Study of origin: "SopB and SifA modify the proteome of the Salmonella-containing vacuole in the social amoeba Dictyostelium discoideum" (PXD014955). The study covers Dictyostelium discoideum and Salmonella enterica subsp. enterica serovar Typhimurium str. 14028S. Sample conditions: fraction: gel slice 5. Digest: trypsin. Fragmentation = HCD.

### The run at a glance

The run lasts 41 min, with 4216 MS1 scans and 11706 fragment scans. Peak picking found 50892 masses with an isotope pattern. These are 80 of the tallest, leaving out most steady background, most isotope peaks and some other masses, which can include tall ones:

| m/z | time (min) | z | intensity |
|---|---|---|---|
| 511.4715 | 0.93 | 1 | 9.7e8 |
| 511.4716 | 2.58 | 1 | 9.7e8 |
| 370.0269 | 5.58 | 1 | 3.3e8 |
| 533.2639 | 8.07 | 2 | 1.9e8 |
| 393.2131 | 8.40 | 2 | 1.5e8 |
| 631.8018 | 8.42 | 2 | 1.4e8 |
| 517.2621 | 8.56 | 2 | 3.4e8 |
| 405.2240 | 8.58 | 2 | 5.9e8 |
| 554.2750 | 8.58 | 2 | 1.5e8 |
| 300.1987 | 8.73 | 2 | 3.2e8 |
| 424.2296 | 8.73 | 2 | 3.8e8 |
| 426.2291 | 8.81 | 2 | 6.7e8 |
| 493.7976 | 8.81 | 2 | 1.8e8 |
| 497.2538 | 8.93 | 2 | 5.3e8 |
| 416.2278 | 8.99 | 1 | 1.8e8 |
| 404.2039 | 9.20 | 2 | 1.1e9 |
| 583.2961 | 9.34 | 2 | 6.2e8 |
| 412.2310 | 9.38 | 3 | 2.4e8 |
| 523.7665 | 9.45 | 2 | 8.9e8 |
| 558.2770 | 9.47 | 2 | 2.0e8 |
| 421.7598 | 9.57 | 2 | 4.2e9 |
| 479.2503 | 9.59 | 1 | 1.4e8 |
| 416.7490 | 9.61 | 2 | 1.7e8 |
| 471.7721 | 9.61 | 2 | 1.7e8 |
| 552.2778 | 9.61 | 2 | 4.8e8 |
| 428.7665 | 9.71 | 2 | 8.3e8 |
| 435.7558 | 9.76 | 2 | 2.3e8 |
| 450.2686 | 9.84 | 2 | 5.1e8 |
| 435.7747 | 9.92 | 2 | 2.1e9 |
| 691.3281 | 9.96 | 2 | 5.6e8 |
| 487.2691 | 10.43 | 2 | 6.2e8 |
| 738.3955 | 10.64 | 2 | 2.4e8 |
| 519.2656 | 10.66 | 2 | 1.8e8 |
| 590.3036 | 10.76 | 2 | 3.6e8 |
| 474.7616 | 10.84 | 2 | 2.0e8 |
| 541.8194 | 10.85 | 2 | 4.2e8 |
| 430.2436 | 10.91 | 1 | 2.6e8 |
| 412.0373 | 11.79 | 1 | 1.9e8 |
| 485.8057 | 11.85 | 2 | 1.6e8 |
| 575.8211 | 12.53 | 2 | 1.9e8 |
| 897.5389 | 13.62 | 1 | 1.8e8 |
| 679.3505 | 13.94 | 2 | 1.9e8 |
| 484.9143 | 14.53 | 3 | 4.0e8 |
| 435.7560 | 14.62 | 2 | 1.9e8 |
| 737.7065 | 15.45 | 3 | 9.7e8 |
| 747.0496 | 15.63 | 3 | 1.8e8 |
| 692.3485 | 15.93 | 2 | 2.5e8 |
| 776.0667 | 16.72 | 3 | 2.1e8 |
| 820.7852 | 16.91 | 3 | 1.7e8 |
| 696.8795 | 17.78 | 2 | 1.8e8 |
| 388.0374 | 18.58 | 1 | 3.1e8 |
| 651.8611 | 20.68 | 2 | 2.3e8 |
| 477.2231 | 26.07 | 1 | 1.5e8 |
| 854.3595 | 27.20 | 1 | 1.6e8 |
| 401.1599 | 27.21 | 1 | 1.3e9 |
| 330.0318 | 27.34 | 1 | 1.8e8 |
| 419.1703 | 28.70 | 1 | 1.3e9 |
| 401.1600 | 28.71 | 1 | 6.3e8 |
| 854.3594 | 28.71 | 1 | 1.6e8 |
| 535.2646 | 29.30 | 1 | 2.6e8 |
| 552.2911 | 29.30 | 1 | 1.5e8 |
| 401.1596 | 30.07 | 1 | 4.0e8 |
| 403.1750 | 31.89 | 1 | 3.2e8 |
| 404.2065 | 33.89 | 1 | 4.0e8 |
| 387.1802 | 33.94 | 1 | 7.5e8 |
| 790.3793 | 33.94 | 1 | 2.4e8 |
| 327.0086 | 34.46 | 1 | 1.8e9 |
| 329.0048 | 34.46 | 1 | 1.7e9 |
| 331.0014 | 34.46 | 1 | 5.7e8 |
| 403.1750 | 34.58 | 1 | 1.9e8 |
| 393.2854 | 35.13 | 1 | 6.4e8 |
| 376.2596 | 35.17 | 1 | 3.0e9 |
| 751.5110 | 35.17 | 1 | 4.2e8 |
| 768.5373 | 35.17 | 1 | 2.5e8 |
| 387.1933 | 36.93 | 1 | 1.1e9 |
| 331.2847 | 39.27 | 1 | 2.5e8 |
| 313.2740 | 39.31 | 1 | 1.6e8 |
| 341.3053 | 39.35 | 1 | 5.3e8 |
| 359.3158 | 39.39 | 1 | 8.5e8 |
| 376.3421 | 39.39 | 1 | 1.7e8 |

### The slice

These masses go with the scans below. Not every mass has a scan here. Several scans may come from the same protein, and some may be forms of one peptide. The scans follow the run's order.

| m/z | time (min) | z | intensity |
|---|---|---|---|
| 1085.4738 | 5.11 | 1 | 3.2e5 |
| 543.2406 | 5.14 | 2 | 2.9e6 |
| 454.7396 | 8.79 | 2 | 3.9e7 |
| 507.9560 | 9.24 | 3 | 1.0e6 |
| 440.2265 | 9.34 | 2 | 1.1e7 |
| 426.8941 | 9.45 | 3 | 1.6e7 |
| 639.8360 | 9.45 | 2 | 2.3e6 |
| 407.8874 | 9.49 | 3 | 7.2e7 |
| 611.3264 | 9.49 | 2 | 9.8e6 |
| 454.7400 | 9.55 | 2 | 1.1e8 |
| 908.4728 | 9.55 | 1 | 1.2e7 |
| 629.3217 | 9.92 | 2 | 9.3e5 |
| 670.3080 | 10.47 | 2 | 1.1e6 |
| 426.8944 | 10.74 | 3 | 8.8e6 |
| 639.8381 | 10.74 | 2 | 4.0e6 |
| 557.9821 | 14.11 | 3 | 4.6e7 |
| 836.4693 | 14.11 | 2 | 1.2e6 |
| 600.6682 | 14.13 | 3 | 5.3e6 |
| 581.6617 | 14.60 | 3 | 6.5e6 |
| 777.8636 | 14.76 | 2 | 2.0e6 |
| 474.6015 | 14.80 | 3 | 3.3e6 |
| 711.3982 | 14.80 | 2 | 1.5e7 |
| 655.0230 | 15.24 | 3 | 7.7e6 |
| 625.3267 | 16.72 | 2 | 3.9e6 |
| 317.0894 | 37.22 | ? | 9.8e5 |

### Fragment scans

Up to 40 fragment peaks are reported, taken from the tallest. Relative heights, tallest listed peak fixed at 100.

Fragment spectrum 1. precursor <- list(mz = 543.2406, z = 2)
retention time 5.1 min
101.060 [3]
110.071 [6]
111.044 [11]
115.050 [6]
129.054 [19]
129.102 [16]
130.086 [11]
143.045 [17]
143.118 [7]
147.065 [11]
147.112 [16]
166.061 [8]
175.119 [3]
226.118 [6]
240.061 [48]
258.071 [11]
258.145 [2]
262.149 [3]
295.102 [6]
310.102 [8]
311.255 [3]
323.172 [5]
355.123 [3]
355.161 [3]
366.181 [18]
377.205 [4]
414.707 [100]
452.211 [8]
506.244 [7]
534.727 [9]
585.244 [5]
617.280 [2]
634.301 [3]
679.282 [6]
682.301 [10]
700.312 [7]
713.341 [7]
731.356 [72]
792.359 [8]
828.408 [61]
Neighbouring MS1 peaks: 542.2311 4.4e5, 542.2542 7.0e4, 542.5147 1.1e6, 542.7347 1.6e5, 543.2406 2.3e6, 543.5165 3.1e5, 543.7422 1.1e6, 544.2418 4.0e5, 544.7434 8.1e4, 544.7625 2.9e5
Annotation: 115.050 a1; 129.102 y1-H2O; 130.086 y1-NH3; 143.045 b1; 147.112 y1; 226.118 internal-PQ; 240.061 b2-H2O; 258.071 b2; 258.145 y2-H2O; 323.172 internal-PPQ; 355.123 b3; 355.161 internal-PQE; 366.181 y6^2; 377.205 y3; 414.707 y7^2; 452.211 internal-PPQE; 506.244 y4; 534.727 prec-NH3^2; 617.280 y5-NH3; 634.301 y5; 682.301 internal-PPQETE; 713.341 y6-H2O; 731.356 y6; 828.408 y7
Sequences that fit: {"(fo)-NDPPQETEK": 0.85}
From: Elongation factor 1-alpha (eef1a1, P0CT31)

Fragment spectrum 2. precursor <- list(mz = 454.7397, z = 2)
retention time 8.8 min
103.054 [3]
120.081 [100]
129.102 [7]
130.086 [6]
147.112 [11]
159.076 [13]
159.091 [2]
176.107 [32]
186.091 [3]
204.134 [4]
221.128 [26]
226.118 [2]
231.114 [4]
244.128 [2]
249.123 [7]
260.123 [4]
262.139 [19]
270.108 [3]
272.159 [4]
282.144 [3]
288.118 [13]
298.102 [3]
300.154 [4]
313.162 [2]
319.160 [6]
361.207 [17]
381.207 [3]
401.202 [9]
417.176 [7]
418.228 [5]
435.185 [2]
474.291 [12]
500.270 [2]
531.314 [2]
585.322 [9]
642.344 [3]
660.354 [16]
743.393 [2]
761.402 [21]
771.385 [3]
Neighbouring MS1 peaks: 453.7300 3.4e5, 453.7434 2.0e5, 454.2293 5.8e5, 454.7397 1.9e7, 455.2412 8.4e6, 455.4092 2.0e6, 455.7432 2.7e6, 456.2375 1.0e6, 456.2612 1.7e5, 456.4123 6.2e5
Annotation: 120.081 immonium F; 129.102 y1-H2O; 130.086 y1-NH3; 147.112 y1; 221.128 a2; 231.114 b2-H2O; 244.128 y2-H2O; 249.123 b2; 260.123 internal-TE(cam)-CO; 262.139 y2; 270.108 internal-TE(cam)-H2O; 272.159 internal-E(cam)I-CO; 282.144 internal-E(cam)I-H2O; 288.118 internal-TE(cam); 300.154 internal-E(cam)I; 361.207 y3; 381.207 y6^2; 401.202 internal-TE(cam)I; 417.176 b3-H2O; 435.185 b3; 474.291 y4; 500.270 internal-TE(cam)IV; 642.344 y5-H2O; 660.354 y5; 743.393 y6-H2O; 761.402 y6
Sequences that fit: {"FTE(cam)IVDK": 0.75}
From: Elongation factor 1-alpha (eef1a1, P0CT31), if the peptide is right

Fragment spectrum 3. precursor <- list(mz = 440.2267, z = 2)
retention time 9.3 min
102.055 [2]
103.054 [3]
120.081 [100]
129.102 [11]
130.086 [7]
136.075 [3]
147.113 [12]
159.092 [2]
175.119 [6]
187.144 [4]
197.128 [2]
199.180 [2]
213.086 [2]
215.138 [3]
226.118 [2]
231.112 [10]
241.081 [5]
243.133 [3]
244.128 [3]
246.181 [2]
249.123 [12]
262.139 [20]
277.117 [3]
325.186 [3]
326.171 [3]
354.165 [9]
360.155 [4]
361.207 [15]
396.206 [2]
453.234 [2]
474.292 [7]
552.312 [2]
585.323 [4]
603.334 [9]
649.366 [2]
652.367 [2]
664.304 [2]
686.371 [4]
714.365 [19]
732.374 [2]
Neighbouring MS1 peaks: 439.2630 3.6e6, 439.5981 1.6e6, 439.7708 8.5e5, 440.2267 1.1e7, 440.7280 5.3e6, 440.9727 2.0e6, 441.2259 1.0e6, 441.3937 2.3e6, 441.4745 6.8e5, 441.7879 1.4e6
Annotation: 102.055 immonium E; 120.081 immonium F; 129.102 y1-H2O; 130.086 y1-NH3; 147.113 y1; 215.138 internal-EI-CO; 243.133 internal-EI; 244.128 y2-H2O; 249.123 a2; 262.139 y2; 277.117 b2; 361.207 y3; 474.292 y4; 585.323 y5-H2O; 603.334 y5; 686.371 y6-H2O
Sequences that fit: {"(fo)-FTEIVDK": 0.50, "FT(fo)EIVDK": 0.40}
Too few site-determining ions to place the modification firmly.
From: Elongation factor 1-alpha (eef1a1, P0CT31)

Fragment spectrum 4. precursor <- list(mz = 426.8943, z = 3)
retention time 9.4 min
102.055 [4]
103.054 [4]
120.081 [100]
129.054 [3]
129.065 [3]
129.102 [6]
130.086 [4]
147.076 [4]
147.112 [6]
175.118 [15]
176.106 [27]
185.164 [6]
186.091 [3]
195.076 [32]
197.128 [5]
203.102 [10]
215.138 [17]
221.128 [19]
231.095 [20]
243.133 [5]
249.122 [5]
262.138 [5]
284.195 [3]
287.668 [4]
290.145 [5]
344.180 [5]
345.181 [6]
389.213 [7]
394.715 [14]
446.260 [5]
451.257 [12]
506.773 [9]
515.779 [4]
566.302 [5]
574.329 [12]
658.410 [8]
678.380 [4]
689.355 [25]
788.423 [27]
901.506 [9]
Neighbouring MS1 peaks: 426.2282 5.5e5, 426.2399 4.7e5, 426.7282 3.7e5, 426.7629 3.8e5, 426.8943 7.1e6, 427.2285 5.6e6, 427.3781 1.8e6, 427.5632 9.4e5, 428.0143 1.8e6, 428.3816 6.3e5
Annotation: 102.055 immonium E; 120.081 immonium F; 175.118 y1; 203.102 internal-TE-CO; 215.138 internal-EI-CO; 221.128 a2; 231.095 internal-TE; 243.133 internal-EI; 249.122 b2; 287.668 y4^2; 290.145 y2; 344.180 internal-TEI; 345.181 y5^2; 389.213 y3; 394.715 y6^2; 451.257 y7^2; 506.773 y8-H2O^2; 515.779 y8^2; 566.302 y9^2; 574.329 y4; 689.355 y5; 788.423 y6; 901.506 y7
Sequences that fit: {"FTEIVDK(cam)VDR": 0.90}
From: Elongation factor 1-alpha (eef1a1, P0CT31)

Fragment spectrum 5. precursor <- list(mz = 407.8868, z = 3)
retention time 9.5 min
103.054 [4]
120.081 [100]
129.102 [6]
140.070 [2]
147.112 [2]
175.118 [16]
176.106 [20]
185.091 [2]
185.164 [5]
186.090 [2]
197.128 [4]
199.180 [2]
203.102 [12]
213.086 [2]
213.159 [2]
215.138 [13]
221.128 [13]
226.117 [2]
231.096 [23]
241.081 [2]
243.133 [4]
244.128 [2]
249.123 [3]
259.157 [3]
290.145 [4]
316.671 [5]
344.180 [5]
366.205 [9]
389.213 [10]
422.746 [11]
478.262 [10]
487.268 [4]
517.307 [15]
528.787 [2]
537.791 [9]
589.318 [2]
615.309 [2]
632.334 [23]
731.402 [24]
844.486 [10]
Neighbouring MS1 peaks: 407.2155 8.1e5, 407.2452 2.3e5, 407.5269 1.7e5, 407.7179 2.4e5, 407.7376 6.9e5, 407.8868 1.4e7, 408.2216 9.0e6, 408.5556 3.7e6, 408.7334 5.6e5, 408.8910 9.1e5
Relative to scan 4, the neutral mass is about 57.02 Da lighter. The peaks in common include that scan's b2, y1, y2 and y3. Moved by the same mass, divided by the ion's charge: scan 4's y4 to 517.307, y4^2 to 259.157, y5 to 632.334, y5^2 to 316.671, y6 to 731.402.
Annotation: 120.081 immonium F; 175.118 y1; 185.164 internal-IV-CO; 203.102 internal-TE-CO; 213.086 internal-TE-H2O; 213.159 internal-IV; 215.138 internal-EI-CO; 221.128 a2; 231.096 internal-TE; 243.133 internal-EI; 244.128 internal-DK; 249.123 b2; 259.157 y4^2; 290.145 y2; 316.671 y5^2; 344.180 internal-TEI; 366.205 y6^2; 389.213 y3; 422.746 y7^2; 478.262 y8-H2O^2; 487.268 y8^2; 517.307 y4; 528.787 y9-H2O^2; 537.791 y9^2; 615.309 y5-NH3; 632.334 y5; 731.402 y6; 844.486 y7
Sequences that fit: {"FTEIVDKVDR": 0.99}
From: Elongation factor 1-alpha (eef1a1, P0CT31)

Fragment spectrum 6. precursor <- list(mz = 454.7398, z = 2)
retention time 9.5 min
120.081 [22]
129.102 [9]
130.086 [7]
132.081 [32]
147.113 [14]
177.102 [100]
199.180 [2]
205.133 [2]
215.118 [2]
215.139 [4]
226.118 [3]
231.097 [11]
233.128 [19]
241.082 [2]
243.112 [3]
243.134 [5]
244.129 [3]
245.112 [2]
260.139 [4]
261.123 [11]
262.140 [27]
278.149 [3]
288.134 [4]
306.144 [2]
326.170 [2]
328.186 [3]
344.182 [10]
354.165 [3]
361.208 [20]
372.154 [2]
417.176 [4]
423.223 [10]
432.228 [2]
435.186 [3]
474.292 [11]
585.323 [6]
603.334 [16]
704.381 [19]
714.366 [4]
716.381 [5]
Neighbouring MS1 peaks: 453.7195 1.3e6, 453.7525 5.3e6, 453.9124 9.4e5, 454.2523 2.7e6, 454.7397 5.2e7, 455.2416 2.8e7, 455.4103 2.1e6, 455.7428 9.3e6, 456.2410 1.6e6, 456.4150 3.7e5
Annotation: 120.081 immonium F; 129.102 y1-H2O; 130.086 y1-NH3; 147.113 y1; 177.102 a1; 215.139 internal-EI-CO; 231.097 internal-TE; 243.134 internal-EI; 244.129 y2-H2O; 245.112 y2-NH3; 262.140 y2; 278.149 a2; 288.134 b2-H2O; 306.144 b2; 328.186 internal-IVD; 344.182 y3-NH3; 361.208 y3; 417.176 b3-H2O; 435.186 b3; 474.292 y4; 585.323 y5-H2O; 603.334 y5; 704.381 y6
Sequences that fit: {"(cam)-FTEIVDK": 0.85}
From: Elongation factor 1-alpha (eef1a1, P0CT31)

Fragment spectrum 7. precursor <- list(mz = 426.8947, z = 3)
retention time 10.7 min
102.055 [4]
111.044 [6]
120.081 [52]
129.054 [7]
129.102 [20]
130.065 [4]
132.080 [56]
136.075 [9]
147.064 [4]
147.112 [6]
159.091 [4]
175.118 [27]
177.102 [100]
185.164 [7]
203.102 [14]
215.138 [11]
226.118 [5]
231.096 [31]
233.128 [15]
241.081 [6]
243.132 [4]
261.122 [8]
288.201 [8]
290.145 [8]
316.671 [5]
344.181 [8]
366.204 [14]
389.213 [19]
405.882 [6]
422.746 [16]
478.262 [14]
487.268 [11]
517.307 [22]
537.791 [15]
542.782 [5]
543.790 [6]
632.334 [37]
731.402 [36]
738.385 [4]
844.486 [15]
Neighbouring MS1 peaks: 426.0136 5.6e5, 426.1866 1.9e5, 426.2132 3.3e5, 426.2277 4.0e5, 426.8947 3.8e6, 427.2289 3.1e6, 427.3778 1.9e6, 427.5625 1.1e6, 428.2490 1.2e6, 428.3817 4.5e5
The same precursor as scan 4. A modification may sit on another residue here, which would move the fragments between the two sites. Shared peaks include scan 4's y1, y2 and y3.
Annotation: 102.055 immonium E; 120.081 immonium F; 175.118 y1; 177.102 a1; 203.102 internal-TE-CO; 215.138 internal-EI-CO; 231.096 internal-TE; 243.132 internal-EI; 290.145 y2; 316.671 y5^2; 344.181 internal-TEI; 366.204 y6^2; 389.213 y3; 422.746 y7^2; 478.262 y8-H2O^2; 487.268 y8^2; 517.307 y4; 537.791 y9^2; 632.334 y5; 731.402 y6; 844.486 y7
Sequences that fit: {"(cam)-FTEIVDKVDR": 0.85}
From: Elongation factor 1-alpha (eef1a1, P0CT31)

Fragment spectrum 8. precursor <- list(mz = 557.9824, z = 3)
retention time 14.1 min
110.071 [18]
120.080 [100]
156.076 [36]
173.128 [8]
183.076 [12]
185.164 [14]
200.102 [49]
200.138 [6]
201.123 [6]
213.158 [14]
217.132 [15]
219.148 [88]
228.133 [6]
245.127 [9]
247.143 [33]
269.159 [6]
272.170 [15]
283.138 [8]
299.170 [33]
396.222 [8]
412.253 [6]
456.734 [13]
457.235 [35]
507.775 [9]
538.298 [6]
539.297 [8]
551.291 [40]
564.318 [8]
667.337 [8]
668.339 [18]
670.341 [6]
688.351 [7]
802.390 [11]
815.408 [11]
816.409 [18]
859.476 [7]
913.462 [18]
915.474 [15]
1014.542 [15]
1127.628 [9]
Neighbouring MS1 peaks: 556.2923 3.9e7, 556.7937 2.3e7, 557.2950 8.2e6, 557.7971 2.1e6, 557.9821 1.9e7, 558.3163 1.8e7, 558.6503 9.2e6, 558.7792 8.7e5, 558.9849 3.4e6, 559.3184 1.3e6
Annotation: 110.071 immonium H; 120.080 immonium F; 156.076 y1; 185.164 internal-VI-CO; 200.102 internal-AQ; 200.138 internal-QV-CO; 213.158 internal-VI; 219.148 a2; 228.133 internal-QV; 247.143 b2; 269.159 y2; 283.138 internal-PGQ; 299.170 internal-VAQ; 396.222 internal-PGQI; 412.253 internal-AQVI; 507.775 y9^2; 551.291 y5; 564.318 y10^2; 688.351 y6; 802.390 y7; 915.474 y8; 1014.542 y9; 1127.628 y10
Sequences that fit: {"FVAQVIVLNHPGQIH": 0.99}
From: Elongation factor 1-alpha (eef1a1, P0CT31)

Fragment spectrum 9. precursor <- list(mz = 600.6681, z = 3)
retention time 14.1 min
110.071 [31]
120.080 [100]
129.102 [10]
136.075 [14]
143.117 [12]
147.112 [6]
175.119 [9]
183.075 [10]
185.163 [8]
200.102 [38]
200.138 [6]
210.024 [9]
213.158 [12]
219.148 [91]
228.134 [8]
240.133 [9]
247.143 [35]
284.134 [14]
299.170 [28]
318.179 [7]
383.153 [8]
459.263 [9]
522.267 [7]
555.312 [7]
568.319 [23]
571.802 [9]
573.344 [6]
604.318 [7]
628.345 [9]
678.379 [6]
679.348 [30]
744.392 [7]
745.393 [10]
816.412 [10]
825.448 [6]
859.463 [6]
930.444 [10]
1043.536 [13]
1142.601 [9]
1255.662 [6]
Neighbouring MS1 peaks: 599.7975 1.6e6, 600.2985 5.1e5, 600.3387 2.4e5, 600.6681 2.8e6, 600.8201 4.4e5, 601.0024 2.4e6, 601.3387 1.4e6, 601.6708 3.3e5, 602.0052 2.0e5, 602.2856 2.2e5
Compared with scan 8, the neutral mass is about 128.06 Da heavier. The two peak together, so the shorter may have broken off the longer in the ion source. Shared peaks include that scan's b2. Moved by the same mass: scan 8's y1 to 284.134 (y3 here), y5 to 679.348 (y7 here), y6 to 816.412 (y8 here), y7 to 930.444 (y9 here), y8 to 1043.536 (y10 here).
Annotation: 110.071 immonium H; 120.080 immonium F; 185.163 internal-VI-CO; 200.102 internal-AQ; 200.138 internal-QV-CO; 213.158 internal-VI; 219.148 a2; 228.134 internal-QV; 247.143 b2; 284.134 y3; 299.170 internal-VAQ; 318.179 b3; 522.267 y10^2; 571.802 y11^2; 604.318 internal-PGQIHA; 628.345 y12^2; 679.348 y7; 816.412 y8; 930.444 y9; 1043.536 y10; 1142.601 y11
Sequences that fit: {"FVAQVIVLNHPGQIHAG": 0.99}
From: Elongation factor 1-alpha (eef1a1, P0CT31)

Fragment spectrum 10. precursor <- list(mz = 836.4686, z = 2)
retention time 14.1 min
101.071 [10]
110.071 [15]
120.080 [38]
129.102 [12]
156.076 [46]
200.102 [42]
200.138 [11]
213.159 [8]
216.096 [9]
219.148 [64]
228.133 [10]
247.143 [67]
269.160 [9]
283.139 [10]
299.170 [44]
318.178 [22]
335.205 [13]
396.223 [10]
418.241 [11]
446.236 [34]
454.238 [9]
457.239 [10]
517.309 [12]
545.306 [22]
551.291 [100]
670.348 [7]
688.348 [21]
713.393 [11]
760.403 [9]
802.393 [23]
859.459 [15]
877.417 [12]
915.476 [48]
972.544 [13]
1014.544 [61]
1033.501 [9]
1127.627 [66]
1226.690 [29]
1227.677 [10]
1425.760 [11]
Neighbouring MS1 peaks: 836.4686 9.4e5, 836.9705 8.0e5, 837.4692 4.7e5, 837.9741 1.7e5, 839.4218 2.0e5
The same neutral mass as scan 8, in a different charge state and at about the same time. Shared peaks include that scan's y1, y2, y5, y6, y7, y8, y9 and y10.
Annotation: 101.071 immonium Q; 110.071 immonium H; 120.080 immonium F; 156.076 y1; 200.102 internal-AQ; 200.138 internal-QV-CO; 213.159 internal-VI; 219.148 a2; 228.133 internal-QV; 247.143 b2; 269.160 y2; 283.139 internal-PGQ; 299.170 internal-VAQ; 318.178 b3; 396.223 internal-PGQI; 418.241 a4; 446.236 b4; 454.238 y4; 517.309 a5; 545.306 b5; 551.291 y5; 688.348 y6; 713.393 y13^2; 802.393 y7; 915.476 y8; 1014.544 y9; 1127.627 y10; 1226.690 y11
Sequences that fit: {"FVAQVIVLNHPGQIH": 0.99}
From: Elongation factor 1-alpha (eef1a1, P0CT31)

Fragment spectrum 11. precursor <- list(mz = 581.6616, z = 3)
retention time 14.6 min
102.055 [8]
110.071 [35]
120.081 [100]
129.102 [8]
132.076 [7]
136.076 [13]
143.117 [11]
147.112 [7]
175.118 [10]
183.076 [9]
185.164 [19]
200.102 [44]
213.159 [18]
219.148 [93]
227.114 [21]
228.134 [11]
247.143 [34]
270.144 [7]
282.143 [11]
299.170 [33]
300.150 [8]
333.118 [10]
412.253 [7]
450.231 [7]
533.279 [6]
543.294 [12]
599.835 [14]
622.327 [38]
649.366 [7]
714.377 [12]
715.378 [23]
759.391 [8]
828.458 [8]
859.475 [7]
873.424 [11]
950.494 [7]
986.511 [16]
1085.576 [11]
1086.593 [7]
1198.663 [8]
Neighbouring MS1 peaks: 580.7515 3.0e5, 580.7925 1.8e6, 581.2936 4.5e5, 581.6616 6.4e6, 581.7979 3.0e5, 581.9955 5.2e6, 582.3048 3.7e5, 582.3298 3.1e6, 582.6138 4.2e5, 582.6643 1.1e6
Against scan 9, the neutral mass is about 57.02 Da lighter. Shared peaks include scan 9's b2. Moved by the same mass: that scan's y3 to 227.114 (y2 here), y7 to 622.327 (y6 here), y8 to 759.391 (y7 here), y9 to 873.424 (y8 here), y10 to 986.511 (y9 here).
Annotation: 110.071 immonium H; 120.081 immonium F; 185.164 internal-VI-CO; 200.102 internal-AQ; 213.159 internal-VI; 219.148 a2; 227.114 y2; 228.134 internal-QV; 247.143 b2; 299.170 internal-VAQ; 412.253 internal-AQVI; 533.279 internal-PGQIH; 543.294 y10^2; 599.835 y11^2; 622.327 y6; 649.366 y12^2; 759.391 y7; 873.424 y8; 986.511 y9; 1085.576 y10; 1198.663 y11
Sequences that fit: {"FVAQVIVLNHPGQIHA": 0.99}
From: Elongation factor 1-alpha (eef1a1, P0CT31)

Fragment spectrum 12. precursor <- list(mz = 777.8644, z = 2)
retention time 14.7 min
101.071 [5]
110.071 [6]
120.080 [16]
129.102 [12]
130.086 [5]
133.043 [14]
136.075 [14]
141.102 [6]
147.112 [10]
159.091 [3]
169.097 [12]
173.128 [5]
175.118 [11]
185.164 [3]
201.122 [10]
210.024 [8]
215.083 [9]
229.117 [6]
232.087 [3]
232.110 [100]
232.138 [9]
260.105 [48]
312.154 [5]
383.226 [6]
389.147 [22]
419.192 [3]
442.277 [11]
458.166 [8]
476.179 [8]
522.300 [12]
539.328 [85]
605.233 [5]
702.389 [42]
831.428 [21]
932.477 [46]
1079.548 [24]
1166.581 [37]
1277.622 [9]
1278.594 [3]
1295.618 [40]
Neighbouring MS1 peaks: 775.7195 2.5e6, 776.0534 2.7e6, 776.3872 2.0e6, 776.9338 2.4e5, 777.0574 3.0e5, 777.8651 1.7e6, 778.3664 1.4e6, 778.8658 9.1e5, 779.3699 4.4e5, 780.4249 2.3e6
Annotation: 120.080 immonium F; 133.043 a1; 136.075 immonium Y; 175.118 y1; 201.122 internal-VE-CO; 229.117 internal-VE; 232.110 a2; 232.138 y2; 260.105 b2; 389.147 b3; 442.277 y4; 458.166 b4-H2O; 476.179 b4; 522.300 y5-NH3; 539.328 y5; 605.233 b5-H2O; 702.389 y6; 831.428 y7; 932.477 y8; 1079.548 y9; 1166.581 y10; 1277.622 y11-H2O; 1278.594 y11-NH3; 1295.618 y11
Sequences that fit: {"C(cam)VESFTEYPPLGR": 0.99}
From: Elongation factor 1-alpha (eef1a1, P0CT31)

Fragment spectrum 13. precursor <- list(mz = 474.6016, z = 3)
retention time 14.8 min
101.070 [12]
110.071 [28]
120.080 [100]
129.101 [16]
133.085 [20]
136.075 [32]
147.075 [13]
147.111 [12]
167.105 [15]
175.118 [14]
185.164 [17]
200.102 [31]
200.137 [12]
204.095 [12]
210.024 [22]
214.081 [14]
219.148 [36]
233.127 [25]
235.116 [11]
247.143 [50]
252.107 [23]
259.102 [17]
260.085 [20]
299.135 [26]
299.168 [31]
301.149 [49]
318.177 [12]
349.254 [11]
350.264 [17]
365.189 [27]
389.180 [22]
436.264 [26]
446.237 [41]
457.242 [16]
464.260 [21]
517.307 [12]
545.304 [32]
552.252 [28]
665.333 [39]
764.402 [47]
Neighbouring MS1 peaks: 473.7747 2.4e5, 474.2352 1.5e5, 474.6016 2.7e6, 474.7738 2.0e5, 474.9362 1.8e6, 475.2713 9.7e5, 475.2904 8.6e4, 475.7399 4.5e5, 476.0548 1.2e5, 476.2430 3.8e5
Relative to scan 10, the neutral mass is about 250.14 Da lighter. The peaks in common include scan 10's b2, b3, b4 and b5. Shifted by that mass: that scan's y4 to 204.095 (y2 here), y5 to 301.149 (y3 here), y7 to 552.252 (y5 here), y8 to 665.333 (y6 here), y9 to 764.402 (y7 here).
Annotation: 101.070 immonium Q; 110.071 immonium H; 120.080 immonium F; 147.075 y1; 200.102 internal-AQ; 204.095 y2; 219.148 a2; 235.116 internal-HP; 247.143 b2; 252.107 internal-NH; 299.168 internal-VAQ; 301.149 y3; 318.177 b3; 365.189 internal-LNH; 446.237 b4; 464.260 internal-VLNH; 517.307 a5; 545.304 b5; 552.252 y5; 665.333 y6; 764.402 y7
Sequences that fit: {"FVAQVIVLNHPGQ": 0.99}
From: Elongation factor 1-alpha (eef1a1, P0CT31)

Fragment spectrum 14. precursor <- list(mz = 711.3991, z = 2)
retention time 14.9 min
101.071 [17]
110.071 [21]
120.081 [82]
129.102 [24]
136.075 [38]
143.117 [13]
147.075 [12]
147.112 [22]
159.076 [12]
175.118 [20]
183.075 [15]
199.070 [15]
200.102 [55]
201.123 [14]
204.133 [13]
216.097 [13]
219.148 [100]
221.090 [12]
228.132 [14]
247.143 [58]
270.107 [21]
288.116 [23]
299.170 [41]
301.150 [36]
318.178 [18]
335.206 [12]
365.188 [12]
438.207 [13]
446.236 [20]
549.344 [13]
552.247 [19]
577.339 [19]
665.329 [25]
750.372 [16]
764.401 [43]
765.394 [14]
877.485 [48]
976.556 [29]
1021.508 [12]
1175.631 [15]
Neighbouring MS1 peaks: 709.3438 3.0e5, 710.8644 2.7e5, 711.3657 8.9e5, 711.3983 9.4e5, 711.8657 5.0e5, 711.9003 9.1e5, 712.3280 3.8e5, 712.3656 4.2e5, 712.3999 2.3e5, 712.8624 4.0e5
The same neutral mass as scan 13, at another charge and at about the same time. Recurring here: that scan's b2, b3, b4, y1, y3, y5, y6 and y7.
Annotation: 101.071 immonium Q; 110.071 immonium H; 120.081 immonium F; 147.075 y1; 200.102 internal-AQ; 219.148 a2; 228.132 internal-QV; 247.143 b2; 299.170 internal-VAQ; 301.150 y3; 318.178 b3; 365.188 internal-LNH; 438.207 y4; 446.236 b4; 552.247 y5; 665.329 y6; 764.401 y7; 877.485 y8; 976.556 y9; 1175.631 y11
Sequences that fit: {"FVAQVIVLNHPGQ": 0.99}
From: Elongation factor 1-alpha (eef1a1, P0CT31)

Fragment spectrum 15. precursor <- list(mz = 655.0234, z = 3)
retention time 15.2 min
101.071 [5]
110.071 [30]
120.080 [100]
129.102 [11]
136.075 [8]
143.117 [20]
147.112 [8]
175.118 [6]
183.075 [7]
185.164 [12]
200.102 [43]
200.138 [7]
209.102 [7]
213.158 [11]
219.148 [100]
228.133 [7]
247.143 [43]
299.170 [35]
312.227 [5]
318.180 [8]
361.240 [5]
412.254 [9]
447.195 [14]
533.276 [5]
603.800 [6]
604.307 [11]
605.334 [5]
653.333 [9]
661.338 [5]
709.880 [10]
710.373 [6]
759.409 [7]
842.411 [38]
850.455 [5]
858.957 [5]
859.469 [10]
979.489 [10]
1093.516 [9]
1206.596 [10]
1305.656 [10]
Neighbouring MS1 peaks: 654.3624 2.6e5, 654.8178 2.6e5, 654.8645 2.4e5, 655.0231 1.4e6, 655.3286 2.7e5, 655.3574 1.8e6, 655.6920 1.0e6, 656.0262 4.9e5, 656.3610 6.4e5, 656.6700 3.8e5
Relative to scan 9, this peptide measures about 163.07 Da heavier. Shared peaks include that scan's b2 and b3. Shifted by that mass, divided by the ion's charge: that scan's y3 to 447.195 (y4 here), y7 to 842.411 (y8 here), y9 to 1093.516 (y10 here), y10 to 1206.596 (y11 here), y10^2 to 603.800 (y11^2 here).
Annotation: 101.071 immonium Q; 110.071 immonium H; 120.080 immonium F; 136.075 immonium Y; 185.164 internal-VI-CO; 200.102 internal-AQ; 200.138 internal-QV-CO; 209.102 internal-HA; 213.158 internal-VI; 219.148 a2; 228.133 internal-QV; 247.143 b2; 299.170 internal-VAQ; 312.227 internal-VIV; 318.180 b3; 412.254 internal-AQVI; 447.195 y4; 533.276 internal-PGQIH; 603.800 y11^2; 653.333 y12^2; 709.880 y13^2; 759.409 y14^2; 842.411 y8; 850.455 y16-NH3^2; 858.957 y16^2; 1093.516 y10; 1206.596 y11; 1305.656 y12
Sequences that fit: {"FVAQVIVLNHPGQIHAGY": 0.99}
From: Elongation factor 1-alpha (eef1a1, P0CT31)

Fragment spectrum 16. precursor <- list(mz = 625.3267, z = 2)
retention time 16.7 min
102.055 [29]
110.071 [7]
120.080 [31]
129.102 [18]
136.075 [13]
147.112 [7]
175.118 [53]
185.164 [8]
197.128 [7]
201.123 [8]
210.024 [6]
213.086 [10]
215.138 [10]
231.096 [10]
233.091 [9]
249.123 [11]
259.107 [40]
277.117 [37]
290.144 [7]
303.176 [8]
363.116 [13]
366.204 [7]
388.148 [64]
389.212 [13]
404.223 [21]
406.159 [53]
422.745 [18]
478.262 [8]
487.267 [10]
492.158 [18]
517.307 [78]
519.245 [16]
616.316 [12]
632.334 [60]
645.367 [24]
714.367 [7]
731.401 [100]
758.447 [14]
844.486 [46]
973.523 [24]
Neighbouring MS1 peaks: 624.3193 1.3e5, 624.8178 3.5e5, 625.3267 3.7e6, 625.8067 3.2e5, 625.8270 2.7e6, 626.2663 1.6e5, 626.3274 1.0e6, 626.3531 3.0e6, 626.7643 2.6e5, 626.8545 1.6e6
Compared with scan 5, the neutral mass is about 28.00 Da heavier. Recurring here: that scan's y3, y4, y5, y6, y6^2, y7, y7^2 and y8^2. Shifted by that mass: that scan's b2 to 277.117.
Annotation: 102.055 immonium E; 120.080 immonium F; 175.118 y1; 213.086 internal-TE-H2O; 231.096 internal-TE; 249.123 a2; 259.107 b2-H2O; 277.117 b2; 290.144 y2; 366.204 y6^2; 388.148 b3-H2O; 389.212 y3; 406.159 b3; 422.745 y7^2; 478.262 y8-H2O^2; 487.267 y8^2; 517.307 y4; 519.245 b4; 616.316 prec-H2O^2; 632.334 y5; 731.401 y6; 844.486 y7; 973.523 y8
Sequences that fit: {"(fo)-FTEIVDKVDR": 0.85}
From: Elongation factor 1-alpha (eef1a1, P0CT31)

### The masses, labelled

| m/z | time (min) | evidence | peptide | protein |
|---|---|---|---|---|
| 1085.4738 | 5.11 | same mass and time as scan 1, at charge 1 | (fo)-NDPPQETEK | eef1a1 |
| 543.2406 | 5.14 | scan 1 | (fo)-NDPPQETEK | eef1a1 |
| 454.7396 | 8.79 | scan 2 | FTE(cam)IVDK (uncertain) | eef1a1, if the peptide is right |
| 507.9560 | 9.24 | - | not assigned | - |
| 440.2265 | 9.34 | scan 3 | (fo)-FTEIVDK (site uncertain) | eef1a1 |
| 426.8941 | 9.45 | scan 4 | FTEIVDK(cam)VDR | eef1a1 |
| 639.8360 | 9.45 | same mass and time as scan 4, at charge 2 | FTEIVDK(cam)VDR | eef1a1 |
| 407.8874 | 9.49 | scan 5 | FTEIVDKVDR | eef1a1 |
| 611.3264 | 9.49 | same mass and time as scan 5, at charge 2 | FTEIVDKVDR | eef1a1 |
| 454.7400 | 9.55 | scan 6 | (cam)-FTEIVDK | eef1a1 |
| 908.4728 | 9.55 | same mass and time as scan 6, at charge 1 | (cam)-FTEIVDK | eef1a1 |
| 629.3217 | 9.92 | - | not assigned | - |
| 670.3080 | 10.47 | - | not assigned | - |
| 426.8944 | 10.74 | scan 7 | (cam)-FTEIVDKVDR | eef1a1 |
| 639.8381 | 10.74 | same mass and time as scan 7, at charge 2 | (cam)-FTEIVDKVDR | eef1a1 |
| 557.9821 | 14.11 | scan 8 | FVAQVIVLNHPGQIH | eef1a1 |
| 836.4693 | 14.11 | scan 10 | FVAQVIVLNHPGQIH | eef1a1 |
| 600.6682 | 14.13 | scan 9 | FVAQVIVLNHPGQIHAG | eef1a1 |
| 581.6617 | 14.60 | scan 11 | FVAQVIVLNHPGQIHA | eef1a1 |
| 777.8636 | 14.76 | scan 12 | C(cam)VESFTEYPPLGR | eef1a1 |
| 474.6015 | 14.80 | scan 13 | FVAQVIVLNHPGQ | eef1a1 |
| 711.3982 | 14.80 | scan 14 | FVAQVIVLNHPGQ | eef1a1 |
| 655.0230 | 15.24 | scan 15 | FVAQVIVLNHPGQIHAGY | eef1a1 |
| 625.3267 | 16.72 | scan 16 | (fo)-FTEIVDKVDR | eef1a1 |
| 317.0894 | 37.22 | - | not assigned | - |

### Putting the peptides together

- Scans 1, 3, 4, 5, 6, 7, 8, 9, 10, 11, 12, 13, 14, 15 and 16: 9 peptides of Elongation factor 1-alpha (eef1a1, P0CT31). These scans cover residues 319-345, 360-369 and 402-414 of its 453 residues. Scan 2 may belong here too.